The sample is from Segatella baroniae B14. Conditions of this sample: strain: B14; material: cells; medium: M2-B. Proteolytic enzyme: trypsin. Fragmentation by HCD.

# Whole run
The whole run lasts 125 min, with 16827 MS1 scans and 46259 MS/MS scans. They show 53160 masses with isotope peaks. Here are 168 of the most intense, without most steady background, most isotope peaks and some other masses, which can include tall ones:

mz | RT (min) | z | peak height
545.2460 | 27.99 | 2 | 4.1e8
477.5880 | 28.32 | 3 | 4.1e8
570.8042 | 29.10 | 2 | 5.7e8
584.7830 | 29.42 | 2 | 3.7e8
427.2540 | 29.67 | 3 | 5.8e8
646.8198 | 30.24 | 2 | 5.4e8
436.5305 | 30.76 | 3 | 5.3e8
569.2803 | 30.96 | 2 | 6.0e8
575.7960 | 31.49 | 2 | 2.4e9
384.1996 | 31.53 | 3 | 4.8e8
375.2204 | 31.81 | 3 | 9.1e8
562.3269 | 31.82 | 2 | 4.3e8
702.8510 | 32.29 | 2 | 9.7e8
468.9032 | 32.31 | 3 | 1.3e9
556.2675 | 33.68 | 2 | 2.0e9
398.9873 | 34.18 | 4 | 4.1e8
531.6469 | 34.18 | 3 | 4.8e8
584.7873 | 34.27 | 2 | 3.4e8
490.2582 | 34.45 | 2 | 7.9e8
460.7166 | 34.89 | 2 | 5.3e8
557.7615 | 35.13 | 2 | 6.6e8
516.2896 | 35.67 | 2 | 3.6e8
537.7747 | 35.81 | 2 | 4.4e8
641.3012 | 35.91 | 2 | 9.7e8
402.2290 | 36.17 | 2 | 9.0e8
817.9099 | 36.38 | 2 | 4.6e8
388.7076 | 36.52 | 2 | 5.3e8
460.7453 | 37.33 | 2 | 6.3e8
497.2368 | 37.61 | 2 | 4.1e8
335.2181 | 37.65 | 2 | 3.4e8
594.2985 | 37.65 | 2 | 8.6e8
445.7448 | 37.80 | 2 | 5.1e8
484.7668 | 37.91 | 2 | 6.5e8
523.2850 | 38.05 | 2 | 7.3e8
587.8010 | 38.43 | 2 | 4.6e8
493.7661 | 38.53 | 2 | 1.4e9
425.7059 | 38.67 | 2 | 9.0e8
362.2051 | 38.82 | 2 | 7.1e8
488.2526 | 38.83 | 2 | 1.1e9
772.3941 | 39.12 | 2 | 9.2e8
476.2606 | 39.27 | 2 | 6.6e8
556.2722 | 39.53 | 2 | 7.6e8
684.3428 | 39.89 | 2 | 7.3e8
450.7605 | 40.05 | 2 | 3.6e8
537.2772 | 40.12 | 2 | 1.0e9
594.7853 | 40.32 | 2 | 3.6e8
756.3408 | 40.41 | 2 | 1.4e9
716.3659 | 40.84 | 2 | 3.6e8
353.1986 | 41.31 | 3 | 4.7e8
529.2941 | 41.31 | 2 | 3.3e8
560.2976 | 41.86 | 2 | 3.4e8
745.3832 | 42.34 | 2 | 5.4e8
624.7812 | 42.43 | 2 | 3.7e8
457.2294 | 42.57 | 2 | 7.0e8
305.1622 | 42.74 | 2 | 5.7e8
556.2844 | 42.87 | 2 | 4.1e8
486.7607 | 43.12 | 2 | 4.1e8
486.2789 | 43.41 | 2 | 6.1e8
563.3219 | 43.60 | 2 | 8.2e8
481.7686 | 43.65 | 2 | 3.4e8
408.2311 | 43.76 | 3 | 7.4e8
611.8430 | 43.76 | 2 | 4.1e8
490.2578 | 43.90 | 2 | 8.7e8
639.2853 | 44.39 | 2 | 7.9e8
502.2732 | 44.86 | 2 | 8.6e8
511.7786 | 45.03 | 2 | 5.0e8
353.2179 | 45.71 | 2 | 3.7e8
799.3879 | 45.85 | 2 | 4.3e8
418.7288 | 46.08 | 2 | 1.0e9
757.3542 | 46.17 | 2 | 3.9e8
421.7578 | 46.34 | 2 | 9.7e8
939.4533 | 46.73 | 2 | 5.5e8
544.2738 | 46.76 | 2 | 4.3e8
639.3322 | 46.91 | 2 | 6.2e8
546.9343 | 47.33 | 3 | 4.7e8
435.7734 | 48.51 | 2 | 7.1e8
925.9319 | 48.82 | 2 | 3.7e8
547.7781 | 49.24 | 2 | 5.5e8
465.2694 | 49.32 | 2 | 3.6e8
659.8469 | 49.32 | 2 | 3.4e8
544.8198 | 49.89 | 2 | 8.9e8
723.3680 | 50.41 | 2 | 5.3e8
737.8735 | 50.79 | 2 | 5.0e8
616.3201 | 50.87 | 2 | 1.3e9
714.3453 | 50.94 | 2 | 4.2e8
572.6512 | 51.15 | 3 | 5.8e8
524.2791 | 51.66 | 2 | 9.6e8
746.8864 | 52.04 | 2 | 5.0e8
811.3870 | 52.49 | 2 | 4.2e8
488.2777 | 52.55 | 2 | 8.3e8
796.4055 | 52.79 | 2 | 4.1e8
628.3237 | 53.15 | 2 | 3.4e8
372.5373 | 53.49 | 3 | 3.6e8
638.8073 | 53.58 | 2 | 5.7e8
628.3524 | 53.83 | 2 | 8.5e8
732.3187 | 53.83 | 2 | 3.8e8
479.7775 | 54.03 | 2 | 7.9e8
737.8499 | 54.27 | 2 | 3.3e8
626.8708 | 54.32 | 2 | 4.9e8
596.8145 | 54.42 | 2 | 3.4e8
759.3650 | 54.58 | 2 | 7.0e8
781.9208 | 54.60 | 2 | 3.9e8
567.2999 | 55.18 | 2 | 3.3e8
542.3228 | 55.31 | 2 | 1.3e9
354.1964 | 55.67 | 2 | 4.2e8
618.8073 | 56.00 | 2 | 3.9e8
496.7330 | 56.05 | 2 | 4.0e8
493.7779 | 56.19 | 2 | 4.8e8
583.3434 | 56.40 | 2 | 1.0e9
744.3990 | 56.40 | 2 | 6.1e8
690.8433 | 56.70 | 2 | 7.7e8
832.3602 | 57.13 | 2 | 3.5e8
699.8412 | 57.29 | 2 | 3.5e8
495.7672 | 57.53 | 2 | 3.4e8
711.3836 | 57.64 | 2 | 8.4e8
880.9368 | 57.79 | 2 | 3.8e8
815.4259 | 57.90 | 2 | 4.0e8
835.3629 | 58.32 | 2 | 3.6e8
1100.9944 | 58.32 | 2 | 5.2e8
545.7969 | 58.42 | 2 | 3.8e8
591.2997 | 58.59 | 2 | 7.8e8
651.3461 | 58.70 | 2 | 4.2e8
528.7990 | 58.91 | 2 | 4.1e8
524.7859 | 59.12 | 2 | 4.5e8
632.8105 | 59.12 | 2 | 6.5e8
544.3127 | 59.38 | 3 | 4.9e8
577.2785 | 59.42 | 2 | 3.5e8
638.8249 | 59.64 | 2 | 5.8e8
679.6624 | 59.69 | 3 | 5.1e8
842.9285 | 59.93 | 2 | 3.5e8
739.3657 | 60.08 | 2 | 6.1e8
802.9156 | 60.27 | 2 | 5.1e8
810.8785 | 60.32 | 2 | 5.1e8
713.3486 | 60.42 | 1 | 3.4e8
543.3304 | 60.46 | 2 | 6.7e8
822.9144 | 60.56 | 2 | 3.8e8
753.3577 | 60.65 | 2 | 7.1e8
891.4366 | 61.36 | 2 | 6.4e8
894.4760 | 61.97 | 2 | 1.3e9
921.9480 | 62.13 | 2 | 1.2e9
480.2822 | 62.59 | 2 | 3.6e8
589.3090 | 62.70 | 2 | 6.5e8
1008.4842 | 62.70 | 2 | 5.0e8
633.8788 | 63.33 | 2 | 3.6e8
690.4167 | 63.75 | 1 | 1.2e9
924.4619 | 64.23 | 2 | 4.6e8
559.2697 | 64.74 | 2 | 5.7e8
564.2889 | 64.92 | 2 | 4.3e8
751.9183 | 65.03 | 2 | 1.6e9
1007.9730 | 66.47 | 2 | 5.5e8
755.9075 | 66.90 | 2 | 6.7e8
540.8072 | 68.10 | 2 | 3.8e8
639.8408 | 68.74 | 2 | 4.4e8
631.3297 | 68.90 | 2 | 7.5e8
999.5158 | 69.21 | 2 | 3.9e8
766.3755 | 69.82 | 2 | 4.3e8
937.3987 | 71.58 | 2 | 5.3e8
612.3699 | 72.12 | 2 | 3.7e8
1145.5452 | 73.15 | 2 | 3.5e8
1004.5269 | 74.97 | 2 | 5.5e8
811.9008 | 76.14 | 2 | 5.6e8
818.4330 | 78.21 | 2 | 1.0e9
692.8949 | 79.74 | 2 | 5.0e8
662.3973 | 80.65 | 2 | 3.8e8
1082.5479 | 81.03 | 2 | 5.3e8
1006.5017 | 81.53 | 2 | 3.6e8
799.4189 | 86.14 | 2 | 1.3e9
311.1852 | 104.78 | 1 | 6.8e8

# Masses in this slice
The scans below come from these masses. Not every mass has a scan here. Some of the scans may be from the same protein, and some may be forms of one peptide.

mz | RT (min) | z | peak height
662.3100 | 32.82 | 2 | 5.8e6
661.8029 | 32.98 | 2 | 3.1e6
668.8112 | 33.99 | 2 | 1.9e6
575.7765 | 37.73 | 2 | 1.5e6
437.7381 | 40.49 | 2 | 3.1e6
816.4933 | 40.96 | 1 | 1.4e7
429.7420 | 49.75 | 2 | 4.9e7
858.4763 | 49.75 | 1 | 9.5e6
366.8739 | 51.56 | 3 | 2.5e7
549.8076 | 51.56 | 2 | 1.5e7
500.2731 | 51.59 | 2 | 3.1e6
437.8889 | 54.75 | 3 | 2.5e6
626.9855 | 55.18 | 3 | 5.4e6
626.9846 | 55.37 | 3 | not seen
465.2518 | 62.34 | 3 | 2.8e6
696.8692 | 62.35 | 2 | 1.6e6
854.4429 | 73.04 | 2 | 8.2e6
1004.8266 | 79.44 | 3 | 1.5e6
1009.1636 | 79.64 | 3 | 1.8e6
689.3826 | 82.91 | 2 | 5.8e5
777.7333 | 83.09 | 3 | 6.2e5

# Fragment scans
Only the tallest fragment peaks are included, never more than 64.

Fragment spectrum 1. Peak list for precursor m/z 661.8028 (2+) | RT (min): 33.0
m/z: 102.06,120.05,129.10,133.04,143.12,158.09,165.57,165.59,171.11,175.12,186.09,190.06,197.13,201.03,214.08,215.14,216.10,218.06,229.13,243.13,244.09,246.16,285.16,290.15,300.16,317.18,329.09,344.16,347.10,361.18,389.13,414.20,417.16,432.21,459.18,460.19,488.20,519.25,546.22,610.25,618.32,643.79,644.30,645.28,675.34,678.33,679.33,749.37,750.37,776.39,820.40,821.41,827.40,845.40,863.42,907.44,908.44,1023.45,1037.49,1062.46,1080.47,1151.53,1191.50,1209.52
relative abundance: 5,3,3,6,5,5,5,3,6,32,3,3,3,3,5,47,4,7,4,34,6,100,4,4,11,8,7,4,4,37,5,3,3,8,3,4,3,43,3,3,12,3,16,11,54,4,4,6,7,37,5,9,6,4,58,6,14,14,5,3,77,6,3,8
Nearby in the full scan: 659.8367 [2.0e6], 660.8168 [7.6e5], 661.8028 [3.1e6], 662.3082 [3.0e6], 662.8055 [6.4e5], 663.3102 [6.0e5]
Peptide matches: {"LEGC(cam)STGVSAADR": "99%"}
Source protein: 3,4-dihydroxy-2-butanone 4-phosphate synthase (ribB, D8DTT1, Segatella baroniae)
Annotation: 102.06 imm(E), 133.04 imm(C(cam)), 158.09 y1-17, 175.12 y1, 190.06 int(GC(cam)-28), 215.14 a2, 218.06 int(GC(cam)), 243.13 b2, 290.15 y2, 300.16 b3, 329.09 int(EGC(cam)-18), 344.16 y3-17, 347.10 int(EGC(cam)), 361.18 y3, 460.19 b4, 519.25 y5, 618.32 y6, 675.34 y7, 776.39 y8, 863.42 y9, 1023.45 y10, 1062.46 y11-18, 1080.47 y11, 1191.50 y12-18, 1209.52 y12

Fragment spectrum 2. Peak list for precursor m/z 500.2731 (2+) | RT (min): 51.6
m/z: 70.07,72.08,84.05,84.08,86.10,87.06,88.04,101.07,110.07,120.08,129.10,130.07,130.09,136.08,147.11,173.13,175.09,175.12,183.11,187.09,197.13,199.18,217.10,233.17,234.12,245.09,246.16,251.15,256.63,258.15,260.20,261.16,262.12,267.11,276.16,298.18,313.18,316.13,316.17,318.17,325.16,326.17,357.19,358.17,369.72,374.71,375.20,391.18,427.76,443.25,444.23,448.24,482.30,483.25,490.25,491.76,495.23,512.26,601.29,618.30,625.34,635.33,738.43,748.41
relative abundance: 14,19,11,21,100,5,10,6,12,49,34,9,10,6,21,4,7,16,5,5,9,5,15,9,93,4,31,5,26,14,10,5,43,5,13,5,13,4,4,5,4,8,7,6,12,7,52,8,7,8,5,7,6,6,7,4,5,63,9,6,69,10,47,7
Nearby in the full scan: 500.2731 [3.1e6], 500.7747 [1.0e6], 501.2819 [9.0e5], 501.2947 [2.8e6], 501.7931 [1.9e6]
Peptide matches: {"NFLLHEAR": "99%"}
Source protein: 3,4-dihydroxy-2-butanone 4-phosphate synthase (ribB, D8DTT1, Segatella baroniae)
Annotation: 84.05 imm(E-18), 86.10 imm(L/I), 87.06 a1, 110.07 imm(H), 120.08 imm(F), 175.12 y1, 233.17 int(FL-28), 234.12 a2, 245.09 b2-17, 246.16 y2, 251.15 int(LH), 256.63 y4^2, 261.16 int(FL), 262.12 b2, 267.11 int(HE), 313.18 b5^2, 357.19 b3-18, 358.17 b3-17, 369.72 y6^2, 375.20 b3, 443.25 y7^2, 491.76 precursor-17^2, 495.23 y4-17, 512.26 y4, 625.34 b5, 738.43 y6

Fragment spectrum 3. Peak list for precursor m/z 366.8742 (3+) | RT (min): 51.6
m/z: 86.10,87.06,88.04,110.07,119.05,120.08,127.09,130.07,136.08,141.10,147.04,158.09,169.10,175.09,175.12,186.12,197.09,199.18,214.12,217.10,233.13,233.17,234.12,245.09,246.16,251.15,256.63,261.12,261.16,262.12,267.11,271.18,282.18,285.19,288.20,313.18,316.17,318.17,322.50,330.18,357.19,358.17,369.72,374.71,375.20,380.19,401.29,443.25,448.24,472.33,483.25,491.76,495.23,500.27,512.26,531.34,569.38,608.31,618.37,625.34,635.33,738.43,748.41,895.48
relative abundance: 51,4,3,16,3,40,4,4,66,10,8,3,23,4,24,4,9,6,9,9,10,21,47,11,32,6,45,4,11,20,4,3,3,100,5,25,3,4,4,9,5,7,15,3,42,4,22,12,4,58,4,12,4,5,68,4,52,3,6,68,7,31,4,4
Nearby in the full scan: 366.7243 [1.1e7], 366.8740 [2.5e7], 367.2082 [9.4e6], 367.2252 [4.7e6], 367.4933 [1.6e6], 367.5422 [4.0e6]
Relative to scan 2, this peptide measures about 99.07 Da heavier. Recurring here: scan 2's y1, y2, y4, y4^2, y6, y6^2 and y7^2.
Peptide matches: {"VNFLLHEAR": "99%"}
Source protein: 3,4-dihydroxy-2-butanone 4-phosphate synthase (ribB, D8DTT1, Segatella baroniae)
Annotation: 86.10 imm(L/I), 87.06 imm(N), 110.07 imm(H), 120.08 imm(F), 158.09 y1-17, 175.12 y1, 186.12 a2, 197.09 b2-17, 214.12 b2, 233.17 int(FL-28), 234.12 int(NF-28), 246.16 y2, 251.15 int(LH), 256.63 y4^2, 261.16 int(FL), 262.12 int(NF), 267.11 int(HE), 313.18 y5^2, 357.19 y3-18, 358.17 y3-17, 369.72 y6^2, 375.20 y3, 380.19 int(LHE), 443.25 y7^2, 491.76 y8-17^2, 495.23 y4-17, 500.27 y8^2, 512.26 y4, 608.31 y5-17, 625.34 y5, 738.43 y6

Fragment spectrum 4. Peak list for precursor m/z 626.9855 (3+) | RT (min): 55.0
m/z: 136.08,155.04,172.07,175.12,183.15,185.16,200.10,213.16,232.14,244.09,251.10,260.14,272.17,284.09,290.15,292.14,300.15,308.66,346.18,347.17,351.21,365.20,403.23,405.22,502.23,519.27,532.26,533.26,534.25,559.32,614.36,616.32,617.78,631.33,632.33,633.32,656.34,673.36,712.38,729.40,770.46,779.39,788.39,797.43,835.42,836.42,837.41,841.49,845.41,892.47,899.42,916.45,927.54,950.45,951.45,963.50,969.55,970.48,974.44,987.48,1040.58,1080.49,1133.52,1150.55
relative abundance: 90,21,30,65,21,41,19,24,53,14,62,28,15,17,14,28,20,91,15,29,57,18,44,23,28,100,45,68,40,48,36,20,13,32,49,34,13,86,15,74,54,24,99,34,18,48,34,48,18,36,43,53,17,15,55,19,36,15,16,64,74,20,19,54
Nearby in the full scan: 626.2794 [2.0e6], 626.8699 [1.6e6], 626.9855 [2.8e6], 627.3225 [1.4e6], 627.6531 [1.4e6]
Peptide matches: {"PGHINPLYAQDNGVLDR": "99%"}
Source protein: 3,4-dihydroxy-2-butanone 4-phosphate synthase (ribB, D8DTT1, Segatella baroniae)
Annotation: 136.08 imm(Y), 172.07 int(NG), 175.12 y1, 185.16 int(VL-28), 200.10 int(AQ), 213.16 int(VL), 244.09 int(QD), 260.14 b5^2, 290.15 y2, 292.14 b3, 300.15 b6-17^2, 308.66 b6^2, 365.20 b7^2, 403.23 y3, 405.22 b4, 519.27 b5, 559.32 y5, 616.32 b6, 656.34 y6-17, 673.36 y6, 712.38 b7-17, 729.40 b7, 788.39 y7, 892.47 b8, 899.42 y8-17, 916.45 y8, 963.50 b9, 987.48 y9, 1133.52 y10-17, 1150.55 y10

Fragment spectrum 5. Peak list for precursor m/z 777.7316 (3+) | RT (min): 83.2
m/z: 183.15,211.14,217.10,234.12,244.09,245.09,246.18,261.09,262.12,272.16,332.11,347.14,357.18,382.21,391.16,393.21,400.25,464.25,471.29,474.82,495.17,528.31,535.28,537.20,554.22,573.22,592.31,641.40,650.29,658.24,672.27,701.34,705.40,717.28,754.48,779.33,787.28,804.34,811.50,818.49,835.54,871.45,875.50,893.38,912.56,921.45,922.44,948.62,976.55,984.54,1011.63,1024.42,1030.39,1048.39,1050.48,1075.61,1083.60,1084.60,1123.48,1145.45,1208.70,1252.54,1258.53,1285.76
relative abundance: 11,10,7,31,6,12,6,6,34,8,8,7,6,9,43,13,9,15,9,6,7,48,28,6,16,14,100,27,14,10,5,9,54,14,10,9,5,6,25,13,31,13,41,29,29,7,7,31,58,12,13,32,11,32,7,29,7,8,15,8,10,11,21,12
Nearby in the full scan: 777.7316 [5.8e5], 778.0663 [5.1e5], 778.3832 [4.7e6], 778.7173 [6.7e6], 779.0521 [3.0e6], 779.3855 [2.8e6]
Peptide matches: {"LAGLKPVGVLMEVMNEDGTMAR": "90%"}
Source protein: 3,4-dihydroxy-2-butanone 4-phosphate synthase (ribB, D8DTT1, Segatella baroniae)
Annotation: 474.82 b10^2, 650.29 y6, 779.33 y7, 835.54 b9, 893.38 y8, 948.62 b10, 1024.42 y9, 1123.48 y10, 1208.70 b12, 1252.54 y11
Probable co-eluting peptide: NFEYYSEDPIVTGLIGAAM(ox)VK/3 at m/z 778.38, with 246.18 y2, 262.12 b2, 391.16 b3, 464.25 y4, 554.22 b4, 592.31 y6, 717.28 b5, 875.50 y9, 976.55 y10, 1048.39 b8, 1075.61 y11, 1258.53 b10, 1285.76 y13

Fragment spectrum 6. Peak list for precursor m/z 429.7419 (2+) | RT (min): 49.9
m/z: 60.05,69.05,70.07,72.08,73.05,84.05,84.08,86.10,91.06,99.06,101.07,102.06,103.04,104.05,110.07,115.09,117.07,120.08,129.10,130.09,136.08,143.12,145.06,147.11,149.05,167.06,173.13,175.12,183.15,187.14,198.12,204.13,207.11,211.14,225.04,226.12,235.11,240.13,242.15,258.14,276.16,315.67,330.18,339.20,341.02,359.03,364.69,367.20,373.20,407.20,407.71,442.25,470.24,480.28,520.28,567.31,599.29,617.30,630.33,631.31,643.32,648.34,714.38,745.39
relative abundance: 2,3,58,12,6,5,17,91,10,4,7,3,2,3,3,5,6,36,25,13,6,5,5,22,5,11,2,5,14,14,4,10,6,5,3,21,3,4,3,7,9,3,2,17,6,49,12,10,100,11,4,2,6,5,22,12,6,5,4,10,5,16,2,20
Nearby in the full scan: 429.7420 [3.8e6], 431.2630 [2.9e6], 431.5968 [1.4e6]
Peptide matches: {"LPQLMEK": "99%"}
Source protein: 3,4-dihydroxy-2-butanone 4-phosphate synthase (ribB, D8DTT1, Segatella baroniae)
Annotation: 70.07 imm(P), 84.05 imm(E-18), 84.08 imm(K-17), 86.10 imm(L/I), 101.07 imm(Q), 102.06 imm(E), 104.05 imm(M), 129.10 y1-18, 130.09 y1-17, 147.11 y1, 183.15 a2, 198.12 int(PQ-28), 211.14 b2, 226.12 int(PQ), 242.15 int(QL), 258.14 y2-18, 276.16 y2, 315.67 y5-18^2, 339.20 b3, 364.69 y6-17^2, 373.20 y6^2, 407.20 y3, 470.24 int(PQLM), 520.28 y4, 599.29 int(PQLME), 630.33 y5-18, 631.31 y5-17, 648.34 y5, 745.39 y6

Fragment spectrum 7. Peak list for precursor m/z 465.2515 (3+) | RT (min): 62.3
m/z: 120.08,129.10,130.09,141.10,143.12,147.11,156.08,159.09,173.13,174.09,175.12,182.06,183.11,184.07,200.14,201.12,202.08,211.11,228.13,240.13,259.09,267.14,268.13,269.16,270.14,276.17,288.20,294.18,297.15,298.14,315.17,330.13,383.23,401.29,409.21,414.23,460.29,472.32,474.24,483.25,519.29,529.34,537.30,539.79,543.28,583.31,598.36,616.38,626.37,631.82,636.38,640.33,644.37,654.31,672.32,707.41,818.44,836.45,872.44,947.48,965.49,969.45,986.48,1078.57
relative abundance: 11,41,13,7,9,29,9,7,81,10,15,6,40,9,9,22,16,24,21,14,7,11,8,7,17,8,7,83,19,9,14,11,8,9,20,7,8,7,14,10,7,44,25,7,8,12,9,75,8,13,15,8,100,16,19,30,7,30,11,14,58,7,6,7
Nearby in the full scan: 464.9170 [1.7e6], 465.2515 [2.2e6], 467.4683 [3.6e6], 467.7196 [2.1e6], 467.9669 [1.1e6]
Peptide matches: {"LNSIEEAVKDFK as its M+1 isotope": "99%"}
Source protein: 3,4-dihydroxy-2-butanone 4-phosphate synthase (ribB, D8DTT1, Segatella baroniae)
Annotation: 120.08 imm(F), 129.10 y1-18, 130.09 y1-17, 147.11 y1, 173.13 int(SI-28), 174.09 int(NS-28), 183.11 int(SI-18), 184.07 int(NS-18), 200.14 a2, 201.12 int(SI), 202.08 int(NS), 211.11 b2-17, 228.13 b2, 259.09 int(EE), 276.17 y2-18, 294.18 y2, 297.15 b3-18, 298.14 b3-17, 315.17 b3, 330.13 int(EEA), 409.21 y3, 414.23 int(AVKD), 474.24 y8-18^2, 483.25 y8^2, 519.29 y4-18, 537.30 y4, 539.79 y9^2, 583.31 y10^2, 631.82 y11-17^2, 636.38 y5, 640.33 y11^2, 707.41 y6, 818.44 y7-18, 836.45 y7, 947.48 y8-18, 965.49 y8, 1078.57 y9

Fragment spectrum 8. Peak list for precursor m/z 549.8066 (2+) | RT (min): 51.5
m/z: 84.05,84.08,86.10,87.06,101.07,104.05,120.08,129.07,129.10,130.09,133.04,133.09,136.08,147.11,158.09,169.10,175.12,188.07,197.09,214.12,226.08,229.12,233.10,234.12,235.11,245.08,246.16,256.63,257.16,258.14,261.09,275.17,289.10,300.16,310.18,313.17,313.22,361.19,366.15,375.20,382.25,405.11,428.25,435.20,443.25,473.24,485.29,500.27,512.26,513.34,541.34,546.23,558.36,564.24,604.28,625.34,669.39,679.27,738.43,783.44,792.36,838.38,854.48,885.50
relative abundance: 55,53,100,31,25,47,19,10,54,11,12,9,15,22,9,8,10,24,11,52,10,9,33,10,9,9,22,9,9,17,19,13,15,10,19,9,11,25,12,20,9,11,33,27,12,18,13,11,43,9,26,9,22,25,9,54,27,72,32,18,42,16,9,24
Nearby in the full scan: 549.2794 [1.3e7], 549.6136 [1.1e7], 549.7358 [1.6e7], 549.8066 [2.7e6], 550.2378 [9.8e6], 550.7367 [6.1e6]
The same neutral mass as scan 3, in a different charge state and at about the same time. The peaks in common include scan 3's y3, y4, y4^2, y5, y5^2, y6, y7^2 and y8^2.
Peptide matches: {"VNFLLHEAR": "99%"}
Source protein: 3,4-dihydroxy-2-butanone 4-phosphate synthase (ribB, D8DTT1, Segatella baroniae)
Annotation: 84.05 imm(E-18), 86.10 imm(L/I), 87.06 imm(N), 120.08 imm(F), 158.09 y1-17, 175.12 y1, 197.09 b2-17, 214.12 b2, 246.16 y2, 256.63 y4^2, 313.17 y5^2, 361.19 b3, 375.20 y3, 443.25 y7^2, 500.27 y8^2, 512.26 y4, 625.34 y5, 738.43 y6, 885.50 y7
Probable co-eluting peptide: KIADLQNALDEC(cam)QK/3 at m/z 549.28, with 147.11 y1, 275.17 y2, 313.22 b3, 428.25 b4, 435.20 y3, 541.34 b5, 564.24 y4, 669.39 b6, 679.27 y5, 783.44 b7, 792.36 y6, 854.48 b8

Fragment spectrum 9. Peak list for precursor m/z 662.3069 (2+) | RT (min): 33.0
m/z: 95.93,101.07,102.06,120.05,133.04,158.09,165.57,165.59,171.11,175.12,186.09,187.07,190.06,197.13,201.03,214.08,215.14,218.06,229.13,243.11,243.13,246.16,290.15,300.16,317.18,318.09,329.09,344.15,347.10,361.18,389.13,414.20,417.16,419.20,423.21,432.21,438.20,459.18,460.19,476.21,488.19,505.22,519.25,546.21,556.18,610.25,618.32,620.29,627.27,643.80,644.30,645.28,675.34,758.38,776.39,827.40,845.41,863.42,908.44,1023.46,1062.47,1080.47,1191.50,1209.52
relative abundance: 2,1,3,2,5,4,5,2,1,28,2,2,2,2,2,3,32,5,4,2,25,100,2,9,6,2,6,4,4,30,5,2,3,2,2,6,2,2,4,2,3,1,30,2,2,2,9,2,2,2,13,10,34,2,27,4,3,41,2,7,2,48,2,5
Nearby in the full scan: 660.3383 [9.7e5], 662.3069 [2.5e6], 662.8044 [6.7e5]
Peptide matches: {"LEGC(cam)STGVSAADR as its M+1 isotope": "99%"}
Source protein: 3,4-dihydroxy-2-butanone 4-phosphate synthase (ribB, D8DTT1, Segatella baroniae)
Annotation: 102.06 imm(E), 133.04 imm(C(cam)), 158.09 y1-17, 175.12 y1, 187.07 int(EG), 190.06 int(GC(cam)-28), 215.14 a2, 218.06 int(GC(cam)), 243.13 b2, 290.15 y2, 300.16 b3, 329.09 int(EGC(cam)-18), 344.15 y3-17, 347.10 int(EGC(cam)), 361.18 y3, 423.21 y9-18^2, 460.19 b4, 519.25 y5, 618.32 y6, 675.34 y7, 758.38 y8-18, 776.39 y8, 845.41 y9-18, 863.42 y9, 1023.46 y10, 1062.47 y11-18, 1080.47 y11, 1191.50 y12-18, 1209.52 y12

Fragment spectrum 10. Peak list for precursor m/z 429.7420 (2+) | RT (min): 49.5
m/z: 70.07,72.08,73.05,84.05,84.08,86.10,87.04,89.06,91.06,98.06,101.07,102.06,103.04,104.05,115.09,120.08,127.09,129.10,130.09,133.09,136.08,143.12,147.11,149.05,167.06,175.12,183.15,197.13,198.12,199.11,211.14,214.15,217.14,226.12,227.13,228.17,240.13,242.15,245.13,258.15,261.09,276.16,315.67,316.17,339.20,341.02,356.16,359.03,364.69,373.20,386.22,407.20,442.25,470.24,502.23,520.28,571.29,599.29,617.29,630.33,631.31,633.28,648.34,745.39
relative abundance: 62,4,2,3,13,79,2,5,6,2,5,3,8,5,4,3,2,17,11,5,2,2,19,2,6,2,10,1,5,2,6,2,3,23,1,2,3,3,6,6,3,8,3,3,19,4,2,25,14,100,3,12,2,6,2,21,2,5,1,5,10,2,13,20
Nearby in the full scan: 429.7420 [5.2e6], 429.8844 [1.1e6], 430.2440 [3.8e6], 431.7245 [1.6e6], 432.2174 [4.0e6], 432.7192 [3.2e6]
The same precursor as scan 6 and at about the same time. The peaks in common include that scan's b3, y1, y2, y3, y4, y5, y6 and y6^2.
Peptide matches: {"LPQLMEK": "99%"}
Source protein: 3,4-dihydroxy-2-butanone 4-phosphate synthase (ribB, D8DTT1, Segatella baroniae)
Annotation: 70.07 imm(P), 84.05 imm(E-18), 84.08 imm(K-17), 86.10 imm(L/I), 101.07 imm(Q), 102.06 imm(E), 104.05 imm(M), 129.10 y1-18, 130.09 y1-17, 147.11 y1, 183.15 a2, 198.12 int(PQ-28), 211.14 b2, 214.15 int(QL-28), 217.14 int(LM-28), 226.12 int(PQ), 242.15 int(QL), 245.13 int(LM), 258.15 y2-18, 261.09 int(ME), 276.16 y2, 315.67 y5-18^2, 339.20 b3, 364.69 y6-17^2, 373.20 y6^2, 407.20 y3, 470.24 int(PQLM), 520.28 y4, 599.29 int(PQLME), 630.33 y5-18, 631.31 y5-17, 648.34 y5, 745.39 y6

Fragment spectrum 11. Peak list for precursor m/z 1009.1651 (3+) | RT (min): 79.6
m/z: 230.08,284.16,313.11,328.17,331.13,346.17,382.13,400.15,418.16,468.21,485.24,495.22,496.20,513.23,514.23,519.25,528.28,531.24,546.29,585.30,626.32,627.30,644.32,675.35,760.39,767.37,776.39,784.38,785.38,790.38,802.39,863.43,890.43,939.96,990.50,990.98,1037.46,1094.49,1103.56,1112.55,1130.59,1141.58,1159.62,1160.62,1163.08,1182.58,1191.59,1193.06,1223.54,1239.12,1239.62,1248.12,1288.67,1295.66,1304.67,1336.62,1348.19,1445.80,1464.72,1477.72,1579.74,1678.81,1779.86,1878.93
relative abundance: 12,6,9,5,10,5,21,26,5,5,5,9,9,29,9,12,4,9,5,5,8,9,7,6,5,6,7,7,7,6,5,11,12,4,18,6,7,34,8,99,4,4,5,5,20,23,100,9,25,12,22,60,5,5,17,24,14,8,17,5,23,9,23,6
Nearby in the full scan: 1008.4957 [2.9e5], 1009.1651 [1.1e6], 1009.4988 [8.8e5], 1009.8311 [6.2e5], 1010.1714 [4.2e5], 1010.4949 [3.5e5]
Relative to scan 1, this peptide measures about 1702.88 Da heavier. Recurring here: that scan's y5, y7, y8 and y9.
Peptide matches: {"DNTSLLGTPFTVTVDKLEGC(pam)STGVSAADR": "90%"}
Source protein: 3,4-dihydroxy-2-butanone 4-phosphate synthase (ribB, D8DTT1, Segatella baroniae)
Annotation: 230.08 b2, 313.11 b3-18, 328.17 int(TPF-18), 331.13 b3, 346.17 int(TPF), 400.15 b4-18, 418.16 b4, 513.23 b5-18, 519.25 y5, 531.24 b5, 546.29 int(PFTVT), 626.32 b6-18, 627.30 b6-17, 644.32 b6, 675.35 y7, 776.39 y8, 784.38 b8-18, 785.38 b8-17, 790.38 y15^2, 802.39 b8, 863.43 y9, 890.43 y17^2, 939.96 y18^2, 990.50 y19^2, 1037.46 y10, 1094.49 y11, 1103.56 y21-18^2, 1112.55 y21^2, 1163.08 y22^2, 1182.58 y23-18^2, 1191.59 y23^2, 1223.54 y12, 1239.12 y24-18^2, 1239.62 y24-17^2, 1248.12 y24^2, 1295.66 y25-18^2, 1304.67 y25^2, 1336.62 y13, 1348.19 y26^2, 1464.72 y14, 1579.74 y15, 1678.81 y16, 1779.86 y17, 1878.93 y18

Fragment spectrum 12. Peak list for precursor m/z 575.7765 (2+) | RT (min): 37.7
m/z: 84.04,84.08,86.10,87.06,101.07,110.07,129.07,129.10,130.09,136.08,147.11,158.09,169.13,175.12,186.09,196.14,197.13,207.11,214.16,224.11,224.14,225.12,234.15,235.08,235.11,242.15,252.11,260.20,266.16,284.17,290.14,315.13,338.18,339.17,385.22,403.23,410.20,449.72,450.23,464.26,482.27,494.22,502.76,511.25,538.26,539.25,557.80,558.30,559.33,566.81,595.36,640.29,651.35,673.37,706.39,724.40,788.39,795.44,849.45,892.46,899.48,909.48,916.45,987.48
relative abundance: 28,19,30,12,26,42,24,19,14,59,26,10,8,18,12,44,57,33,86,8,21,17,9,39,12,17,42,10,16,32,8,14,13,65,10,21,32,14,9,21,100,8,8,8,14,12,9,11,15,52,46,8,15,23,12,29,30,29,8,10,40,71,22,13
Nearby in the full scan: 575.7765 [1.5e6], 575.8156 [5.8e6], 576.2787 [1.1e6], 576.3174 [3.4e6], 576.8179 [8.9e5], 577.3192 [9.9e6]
Against scan 4, the neutral mass is about 728.40 Da lighter. The peaks in common include that scan's y1, y2, y3, y6, y7, y8 and y9. Moved by the same mass: that scan's b9 to 235.11 (b2 here).
Peptide matches: {"YAQDNGVLDR": "99%"}
Source protein: 3,4-dihydroxy-2-butanone 4-phosphate synthase (ribB, D8DTT1, Segatella baroniae)
Annotation: 84.04 imm(Q-17), 86.10 imm(L/I), 87.06 imm(N), 101.07 imm(Q), 136.08 imm(Y), 158.09 y1-17, 175.12 y1, 207.11 a2, 235.11 b2, 290.14 y2, 385.22 y3-18, 403.23 y3, 449.72 y8-18^2, 673.37 y6, 788.39 y7, 916.45 y8, 987.48 y9

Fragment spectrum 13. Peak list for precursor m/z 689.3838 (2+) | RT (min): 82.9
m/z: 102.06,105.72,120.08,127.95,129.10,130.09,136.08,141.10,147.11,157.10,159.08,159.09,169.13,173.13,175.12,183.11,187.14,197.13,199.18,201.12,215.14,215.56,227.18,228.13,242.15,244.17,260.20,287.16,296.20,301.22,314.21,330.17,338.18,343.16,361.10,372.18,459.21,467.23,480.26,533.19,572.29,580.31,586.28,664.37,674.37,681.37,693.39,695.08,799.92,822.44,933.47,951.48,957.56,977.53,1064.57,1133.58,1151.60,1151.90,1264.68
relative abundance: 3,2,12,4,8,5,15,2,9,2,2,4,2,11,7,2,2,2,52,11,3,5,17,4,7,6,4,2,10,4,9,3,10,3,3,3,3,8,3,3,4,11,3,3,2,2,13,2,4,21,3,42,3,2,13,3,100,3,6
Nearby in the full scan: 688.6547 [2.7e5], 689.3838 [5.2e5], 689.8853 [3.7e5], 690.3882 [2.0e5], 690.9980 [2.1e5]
Peptide matches: {"IISIEELIEYR": "99%"}
Source protein: 3,4-dihydroxy-2-butanone 4-phosphate synthase (ribB, D8DTT1, Segatella baroniae)
Annotation: 102.06 imm(E), 136.08 imm(Y), 173.13 int(IS-28), 175.12 y1, 183.11 int(IS-18), 199.18 a2, 201.12 int(IS), 227.18 b2, 296.20 b3-18, 314.21 b3, 330.17 int(SIE), 338.18 y2, 372.18 int(IEE), 459.21 int(SIEE), 467.23 y3, 580.31 y4, 693.39 y5, 822.44 y6, 933.47 y7-18, 951.48 y7, 1064.57 y8, 1133.58 y9-18, 1151.60 y9, 1264.68 y10

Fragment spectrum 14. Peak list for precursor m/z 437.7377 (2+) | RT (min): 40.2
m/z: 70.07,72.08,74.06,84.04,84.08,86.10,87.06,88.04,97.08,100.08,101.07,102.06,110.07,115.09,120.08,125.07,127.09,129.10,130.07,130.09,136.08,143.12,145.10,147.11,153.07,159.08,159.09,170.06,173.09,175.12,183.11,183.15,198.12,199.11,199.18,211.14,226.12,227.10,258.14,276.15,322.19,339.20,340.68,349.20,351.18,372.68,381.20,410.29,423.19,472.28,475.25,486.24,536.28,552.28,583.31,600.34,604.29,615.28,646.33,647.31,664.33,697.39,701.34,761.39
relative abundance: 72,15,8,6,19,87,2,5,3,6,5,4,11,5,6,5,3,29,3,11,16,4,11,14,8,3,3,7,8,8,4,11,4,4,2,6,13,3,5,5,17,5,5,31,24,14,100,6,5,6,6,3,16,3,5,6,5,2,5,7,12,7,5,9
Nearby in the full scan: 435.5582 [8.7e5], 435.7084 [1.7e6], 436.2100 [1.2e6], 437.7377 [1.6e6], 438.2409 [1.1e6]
Compared with scan 10, the neutral mass is about 15.99 Da heavier. Shared peaks include that scan's b2, b3, y1 and y2. Shifted by that mass, divided by the ion's charge: that scan's y3 to 423.19, y4 to 536.28, y5 to 664.33, y6 to 761.39, y6^2 to 381.20.
Peptide matches: {"LPQLM(ox)EK": "99%"}
Source protein: 3,4-dihydroxy-2-butanone 4-phosphate synthase (ribB, D8DTT1, Segatella baroniae)
Annotation: 70.07 imm(P), 84.04 imm(E-18), 84.08 imm(K-17), 86.10 imm(L/I), 101.07 imm(Q), 102.06 imm(E), 129.10 y1-18, 130.09 y1-17, 147.11 y1, 183.15 a2, 198.12 int(PQ-28), 211.14 b2, 226.12 int(PQ), 258.14 y2-18, 276.15 y2, 339.20 b3, 349.20 y6-64^2, 372.68 y6-17^2, 381.20 y6^2, 423.19 y3, 472.28 y4-64, 486.24 int(PQLM(ox)), 536.28 y4, 600.34 y5-64, 615.28 int(PQLM(ox)E), 646.33 y5-18, 647.31 y5-17, 664.33 y5, 697.39 y6-64, 761.39 y6

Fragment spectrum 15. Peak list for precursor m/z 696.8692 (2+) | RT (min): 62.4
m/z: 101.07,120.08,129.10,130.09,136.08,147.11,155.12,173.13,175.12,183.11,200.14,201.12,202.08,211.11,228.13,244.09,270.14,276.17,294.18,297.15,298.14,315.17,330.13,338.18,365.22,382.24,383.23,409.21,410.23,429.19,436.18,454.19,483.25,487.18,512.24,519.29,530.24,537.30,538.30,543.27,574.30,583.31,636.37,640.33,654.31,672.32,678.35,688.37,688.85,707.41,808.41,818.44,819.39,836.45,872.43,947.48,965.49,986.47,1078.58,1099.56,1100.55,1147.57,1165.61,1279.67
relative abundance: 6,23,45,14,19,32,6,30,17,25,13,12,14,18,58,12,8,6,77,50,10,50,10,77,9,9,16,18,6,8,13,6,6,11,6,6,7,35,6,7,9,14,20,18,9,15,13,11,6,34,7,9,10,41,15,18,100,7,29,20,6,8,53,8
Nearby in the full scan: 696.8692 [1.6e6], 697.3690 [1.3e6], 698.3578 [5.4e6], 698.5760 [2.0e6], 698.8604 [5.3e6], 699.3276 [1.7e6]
Peptide matches: {"LNSIEEAVKDFK": "99%"}
Source protein: 3,4-dihydroxy-2-butanone 4-phosphate synthase (ribB, D8DTT1, Segatella baroniae)
Annotation: 120.08 imm(F), 129.10 y1-18, 130.09 y1-17, 147.11 y1, 173.13 int(SI-28), 183.11 int(SI-18), 200.14 a2, 201.12 int(SI), 202.08 int(NS), 211.11 b2-17, 228.13 b2, 276.17 y2-18, 294.18 y2, 297.15 b3-18, 298.14 b3-17, 315.17 b3, 409.21 y3, 410.23 b4-18, 483.25 y8^2, 519.29 y4-18, 537.30 y4, 574.30 y10-18^2, 583.31 y10^2, 636.37 y5, 640.33 y11^2, 688.37 precursor-17^2, 707.41 y6, 818.44 y7-18, 836.45 y7, 947.48 y8-18, 965.49 y8, 1078.58 y9, 1099.56 b10, 1165.61 y10, 1279.67 y11

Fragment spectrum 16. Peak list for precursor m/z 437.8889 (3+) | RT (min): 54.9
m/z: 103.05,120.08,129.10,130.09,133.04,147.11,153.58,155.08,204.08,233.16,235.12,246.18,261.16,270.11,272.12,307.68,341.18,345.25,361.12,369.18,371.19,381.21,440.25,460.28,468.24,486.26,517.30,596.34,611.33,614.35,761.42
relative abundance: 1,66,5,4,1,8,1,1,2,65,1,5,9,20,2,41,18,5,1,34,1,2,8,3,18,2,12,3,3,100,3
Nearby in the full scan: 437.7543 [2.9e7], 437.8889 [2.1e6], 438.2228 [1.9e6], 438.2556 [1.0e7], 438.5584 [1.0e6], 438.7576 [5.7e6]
Peptide matches: {"C(cam)AELNLPHMVK": "90%"}
Source protein: 3,4-dihydroxy-2-butanone 4-phosphate synthase (ribB, D8DTT1, Segatella baroniae)
Annotation: 129.10 y1-18, 130.09 y1-17, 133.04 a1, 147.11 y1, 204.08 a2, 246.18 y2, 361.12 b3, 611.33 y5
Probable co-eluting peptide: LFPGDVVK/2 at m/z 437.75, with 261.16 b2, 345.25 y3, 460.28 y4, 517.30 y5, 614.35 y6, 761.42 y7

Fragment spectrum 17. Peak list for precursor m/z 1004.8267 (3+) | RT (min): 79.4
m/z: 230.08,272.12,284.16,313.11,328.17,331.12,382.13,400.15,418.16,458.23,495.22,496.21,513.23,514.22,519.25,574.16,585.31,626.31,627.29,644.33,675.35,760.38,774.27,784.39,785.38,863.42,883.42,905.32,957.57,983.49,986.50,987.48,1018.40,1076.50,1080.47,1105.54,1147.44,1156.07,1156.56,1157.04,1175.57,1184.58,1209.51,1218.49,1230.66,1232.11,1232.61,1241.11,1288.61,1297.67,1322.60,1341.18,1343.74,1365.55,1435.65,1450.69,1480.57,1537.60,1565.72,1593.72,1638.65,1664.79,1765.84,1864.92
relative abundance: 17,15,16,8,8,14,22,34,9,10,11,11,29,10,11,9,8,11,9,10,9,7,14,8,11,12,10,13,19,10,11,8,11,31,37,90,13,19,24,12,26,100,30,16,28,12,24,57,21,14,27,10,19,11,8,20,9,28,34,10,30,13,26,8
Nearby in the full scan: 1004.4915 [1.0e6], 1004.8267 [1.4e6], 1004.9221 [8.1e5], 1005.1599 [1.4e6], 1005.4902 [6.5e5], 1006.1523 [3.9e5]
Peptide matches: {"DNTSLLGTPFTVTVDKLEGC(cam)STGVSAADR as its M+1 isotope": "99%"}
Source protein: 3,4-dihydroxy-2-butanone 4-phosphate synthase (ribB, D8DTT1, Segatella baroniae)
Annotation: 230.08 b2, 313.11 b3-18, 331.12 b3, 400.15 b4-18, 418.16 b4, 513.23 b5-18, 514.22 b5-17, 519.25 y5, 626.31 b6-18, 627.29 b6-17, 644.33 b6, 675.35 y7, 784.39 b8-18, 785.38 b8-17, 863.42 y9, 883.42 y17^2, 983.49 y19^2, 986.50 b19-17^2, 1080.47 y11, 1105.54 y21^2, 1156.07 y22^2, 1175.57 y23-18^2, 1184.58 y23^2, 1209.51 y12, 1232.11 y24-18^2, 1232.61 y24-17^2, 1241.11 y24^2, 1297.67 y25^2, 1322.60 y13, 1341.18 y26^2, 1450.69 y14, 1565.72 y15, 1664.79 y16, 1765.84 y17, 1864.92 y18

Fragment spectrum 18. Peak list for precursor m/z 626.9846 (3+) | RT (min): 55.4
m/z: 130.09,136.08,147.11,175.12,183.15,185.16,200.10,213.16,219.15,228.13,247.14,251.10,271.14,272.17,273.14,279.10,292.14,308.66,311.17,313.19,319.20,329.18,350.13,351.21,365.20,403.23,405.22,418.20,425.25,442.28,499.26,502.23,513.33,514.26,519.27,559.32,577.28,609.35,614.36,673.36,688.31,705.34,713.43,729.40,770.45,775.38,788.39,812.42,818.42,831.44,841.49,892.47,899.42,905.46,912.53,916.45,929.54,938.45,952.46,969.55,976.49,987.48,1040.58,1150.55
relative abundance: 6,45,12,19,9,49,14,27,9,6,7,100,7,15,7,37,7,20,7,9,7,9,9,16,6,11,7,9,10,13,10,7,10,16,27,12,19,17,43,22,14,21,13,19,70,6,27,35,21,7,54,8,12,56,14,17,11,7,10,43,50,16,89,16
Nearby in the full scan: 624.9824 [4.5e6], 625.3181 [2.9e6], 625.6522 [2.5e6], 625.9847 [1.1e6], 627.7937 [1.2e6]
Same precursor as scan 4 and at about the same time. Shared peaks include that scan's y1, y3, y5, y6, y7, y8, y9 and y10.
Peptide matches: {"PGHINPLYAQDNGVLDR": "99%"}
Source protein: 3,4-dihydroxy-2-butanone 4-phosphate synthase (ribB, D8DTT1, Segatella baroniae)
Annotation: 136.08 imm(Y), 175.12 y1, 271.14 int(NGV), 292.14 b3, 308.66 b6^2, 365.20 b7^2, 403.23 y3, 405.22 b4, 519.27 b5, 559.32 y5, 673.36 y6, 729.40 b7, 788.39 y7, 892.47 b8, 899.42 y8-17, 916.45 y8, 987.48 y9, 1150.55 y10

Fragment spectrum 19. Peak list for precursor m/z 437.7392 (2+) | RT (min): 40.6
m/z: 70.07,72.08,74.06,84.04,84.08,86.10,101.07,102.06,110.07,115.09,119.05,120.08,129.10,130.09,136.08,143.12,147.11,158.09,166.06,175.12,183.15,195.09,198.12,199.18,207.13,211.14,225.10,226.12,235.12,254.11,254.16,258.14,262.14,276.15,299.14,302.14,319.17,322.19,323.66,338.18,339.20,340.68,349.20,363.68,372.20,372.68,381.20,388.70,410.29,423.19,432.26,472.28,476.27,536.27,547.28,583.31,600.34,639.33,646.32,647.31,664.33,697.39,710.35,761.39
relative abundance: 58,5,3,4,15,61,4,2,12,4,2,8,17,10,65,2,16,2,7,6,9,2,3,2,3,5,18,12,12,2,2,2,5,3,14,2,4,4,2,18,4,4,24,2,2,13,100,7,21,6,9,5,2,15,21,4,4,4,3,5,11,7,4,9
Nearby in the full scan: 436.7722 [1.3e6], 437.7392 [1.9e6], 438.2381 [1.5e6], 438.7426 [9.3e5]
The same precursor as scan 14 and at about the same time. The peaks in common include that scan's b3, y1, y2, y3, y4, y5, y6 and y6^2.
Peptide matches: {"LPQLM(ox)EK": "99%"}
Source protein: 3,4-dihydroxy-2-butanone 4-phosphate synthase (ribB, D8DTT1, Segatella baroniae)
Annotation: 70.07 imm(P), 84.04 imm(E-18), 84.08 imm(K-17), 86.10 imm(L/I), 101.07 imm(Q), 102.06 imm(E), 129.10 y1-18, 130.09 y1-17, 147.11 y1, 183.15 a2, 198.12 int(PQ-28), 211.14 b2, 226.12 int(PQ), 258.14 y2-18, 276.15 y2, 323.66 y5-18^2, 339.20 b3, 349.20 y6-64^2, 372.68 y6-17^2, 381.20 y6^2, 423.19 y3, 472.28 y4-64, 536.27 y4, 600.34 y5-64, 646.32 y5-18, 647.31 y5-17, 664.33 y5, 697.39 y6-64, 710.35 b6-18, 761.39 y6

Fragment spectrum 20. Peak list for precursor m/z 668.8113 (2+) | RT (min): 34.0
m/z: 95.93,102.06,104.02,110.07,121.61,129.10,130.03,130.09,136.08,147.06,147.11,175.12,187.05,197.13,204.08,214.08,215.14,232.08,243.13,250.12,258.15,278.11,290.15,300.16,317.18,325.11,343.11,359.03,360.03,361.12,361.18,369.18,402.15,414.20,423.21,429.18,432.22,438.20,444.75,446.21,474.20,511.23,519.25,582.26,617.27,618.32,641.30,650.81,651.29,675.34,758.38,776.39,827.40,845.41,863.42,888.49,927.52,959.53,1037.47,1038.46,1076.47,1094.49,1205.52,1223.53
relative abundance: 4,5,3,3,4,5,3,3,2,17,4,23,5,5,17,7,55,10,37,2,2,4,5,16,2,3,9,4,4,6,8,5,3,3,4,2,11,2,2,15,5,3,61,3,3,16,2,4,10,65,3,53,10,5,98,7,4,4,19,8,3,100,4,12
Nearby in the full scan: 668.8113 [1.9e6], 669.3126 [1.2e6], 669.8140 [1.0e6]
Relative to scan 1, the neutral mass is about 14.02 Da heavier. Recurring here: that scan's y1, y2, y3, y5, y6, y7, y8 and y9. Shifted by that mass: that scan's b4 to 474.20, y10 to 1037.47, y11 to 1094.49, y12 to 1223.53.
Peptide matches: {"LEGC(pam)STGVSAADR": "90%"}
Source protein: 3,4-dihydroxy-2-butanone 4-phosphate synthase (ribB, D8DTT1, Segatella baroniae)
Annotation: 102.06 imm(E), 175.12 y1, 204.08 int(GC(pam)-28), 215.14 a2, 232.08 int(GC(pam)), 243.13 b2, 258.15 int(TGV), 290.15 y2, 300.16 b3, 343.11 int(EGC(pam)-18), 361.12 int(EGC(pam)), 361.18 y3, 423.21 y9-18^2, 432.22 y4, 446.21 a4, 474.20 b4, 519.25 y5, 618.32 y6, 675.34 y7, 758.38 y8-18, 776.39 y8, 845.41 y9-18, 863.42 y9, 1037.47 y10, 1076.47 y11-18, 1094.49 y11, 1205.52 y12-18, 1223.53 y12

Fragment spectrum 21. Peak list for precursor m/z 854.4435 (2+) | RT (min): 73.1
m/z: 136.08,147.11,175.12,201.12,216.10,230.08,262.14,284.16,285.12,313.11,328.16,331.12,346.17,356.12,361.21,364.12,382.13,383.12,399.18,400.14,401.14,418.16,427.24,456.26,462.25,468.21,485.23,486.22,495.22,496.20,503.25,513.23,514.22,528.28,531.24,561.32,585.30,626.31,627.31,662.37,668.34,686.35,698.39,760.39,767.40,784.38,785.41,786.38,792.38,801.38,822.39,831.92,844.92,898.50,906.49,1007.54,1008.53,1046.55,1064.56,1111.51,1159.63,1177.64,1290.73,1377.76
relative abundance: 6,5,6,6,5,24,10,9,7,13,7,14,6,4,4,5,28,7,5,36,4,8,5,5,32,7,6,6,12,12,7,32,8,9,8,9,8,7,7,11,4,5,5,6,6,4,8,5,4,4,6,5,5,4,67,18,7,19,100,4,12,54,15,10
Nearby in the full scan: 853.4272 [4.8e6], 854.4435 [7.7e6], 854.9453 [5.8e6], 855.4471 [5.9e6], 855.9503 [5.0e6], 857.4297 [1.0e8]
Compared with scan 11, the neutral mass is about 1317.60 Da lighter. Shared peaks include scan 11's b2, b3, b4 and b5. Shifted by that mass: scan 11's y15 to 262.14 (y2 here), y16 to 361.21 (y3 here), y17 to 462.25 (y4 here), y18 to 561.32 (y5 here).
Peptide matches: {"DNTSLLGTPFTVTVDK": "99%"}
Source protein: 3,4-dihydroxy-2-butanone 4-phosphate synthase (ribB, D8DTT1, Segatella baroniae)
Annotation: 147.11 y1, 201.12 int(SL), 216.10 int(NT), 230.08 b2, 262.14 y2, 313.11 b3-18, 328.16 int(TPF-18), 331.12 b3, 346.17 int(TPF), 361.21 y3, 400.14 b4-18, 418.16 b4, 462.25 y4, 513.23 b5-18, 531.24 b5, 561.32 y5, 626.31 b6-18, 662.37 y6, 784.38 b8-18, 906.49 y8, 1007.54 y9, 1046.55 y10-18, 1064.56 y10, 1159.63 y11-18, 1177.64 y11, 1290.73 y12, 1377.76 y13

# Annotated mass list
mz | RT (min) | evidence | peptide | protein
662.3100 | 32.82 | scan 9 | LEGC(cam)STGVSAADR as its M+1 isotope | ribB
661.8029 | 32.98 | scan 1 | LEGC(cam)STGVSAADR | ribB
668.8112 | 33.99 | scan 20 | LEGC(pam)STGVSAADR | ribB
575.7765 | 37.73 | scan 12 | YAQDNGVLDR | ribB
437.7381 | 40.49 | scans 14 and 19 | LPQLM(ox)EK | ribB
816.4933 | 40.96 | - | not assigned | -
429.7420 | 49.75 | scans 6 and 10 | LPQLMEK | ribB
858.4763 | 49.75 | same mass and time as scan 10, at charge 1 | LPQLMEK | ribB
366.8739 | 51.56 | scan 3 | VNFLLHEAR | ribB
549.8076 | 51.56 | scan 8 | VNFLLHEAR | ribB
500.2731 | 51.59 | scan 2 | NFLLHEAR | ribB
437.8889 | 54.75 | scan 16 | C(cam)AELNLPHMVK | ribB
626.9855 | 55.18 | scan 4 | PGHINPLYAQDNGVLDR | ribB
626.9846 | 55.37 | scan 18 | PGHINPLYAQDNGVLDR | ribB
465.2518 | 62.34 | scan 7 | LNSIEEAVKDFK as its M+1 isotope | ribB
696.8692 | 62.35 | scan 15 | LNSIEEAVKDFK | ribB
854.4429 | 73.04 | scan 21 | DNTSLLGTPFTVTVDK | ribB
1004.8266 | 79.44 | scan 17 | DNTSLLGTPFTVTVDKLEGC(cam)STGVSAADR as its M+1 isotope | ribB
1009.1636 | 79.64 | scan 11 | DNTSLLGTPFTVTVDKLEGC(pam)STGVSAADR | ribB
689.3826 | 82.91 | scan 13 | IISIEELIEYR | ribB
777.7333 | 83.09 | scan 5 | LAGLKPVGVLMEVMNEDGTMAR | ribB

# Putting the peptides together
- Scans 1, 2, 3, 4, 5, 6, 7, 8, 9, 10, 11, 12, 13, 14, 15, 16, 17, 18, 19, 20 and 21: 12 peptides of 3,4-dihydroxy-2-butanone 4-phosphate synthase (ribB, D8DTT1, Segatella baroniae). These scans cover residues 33-44, 75-83, 95-134, 154-170, 183-211 and 219-229 of its 234 residues.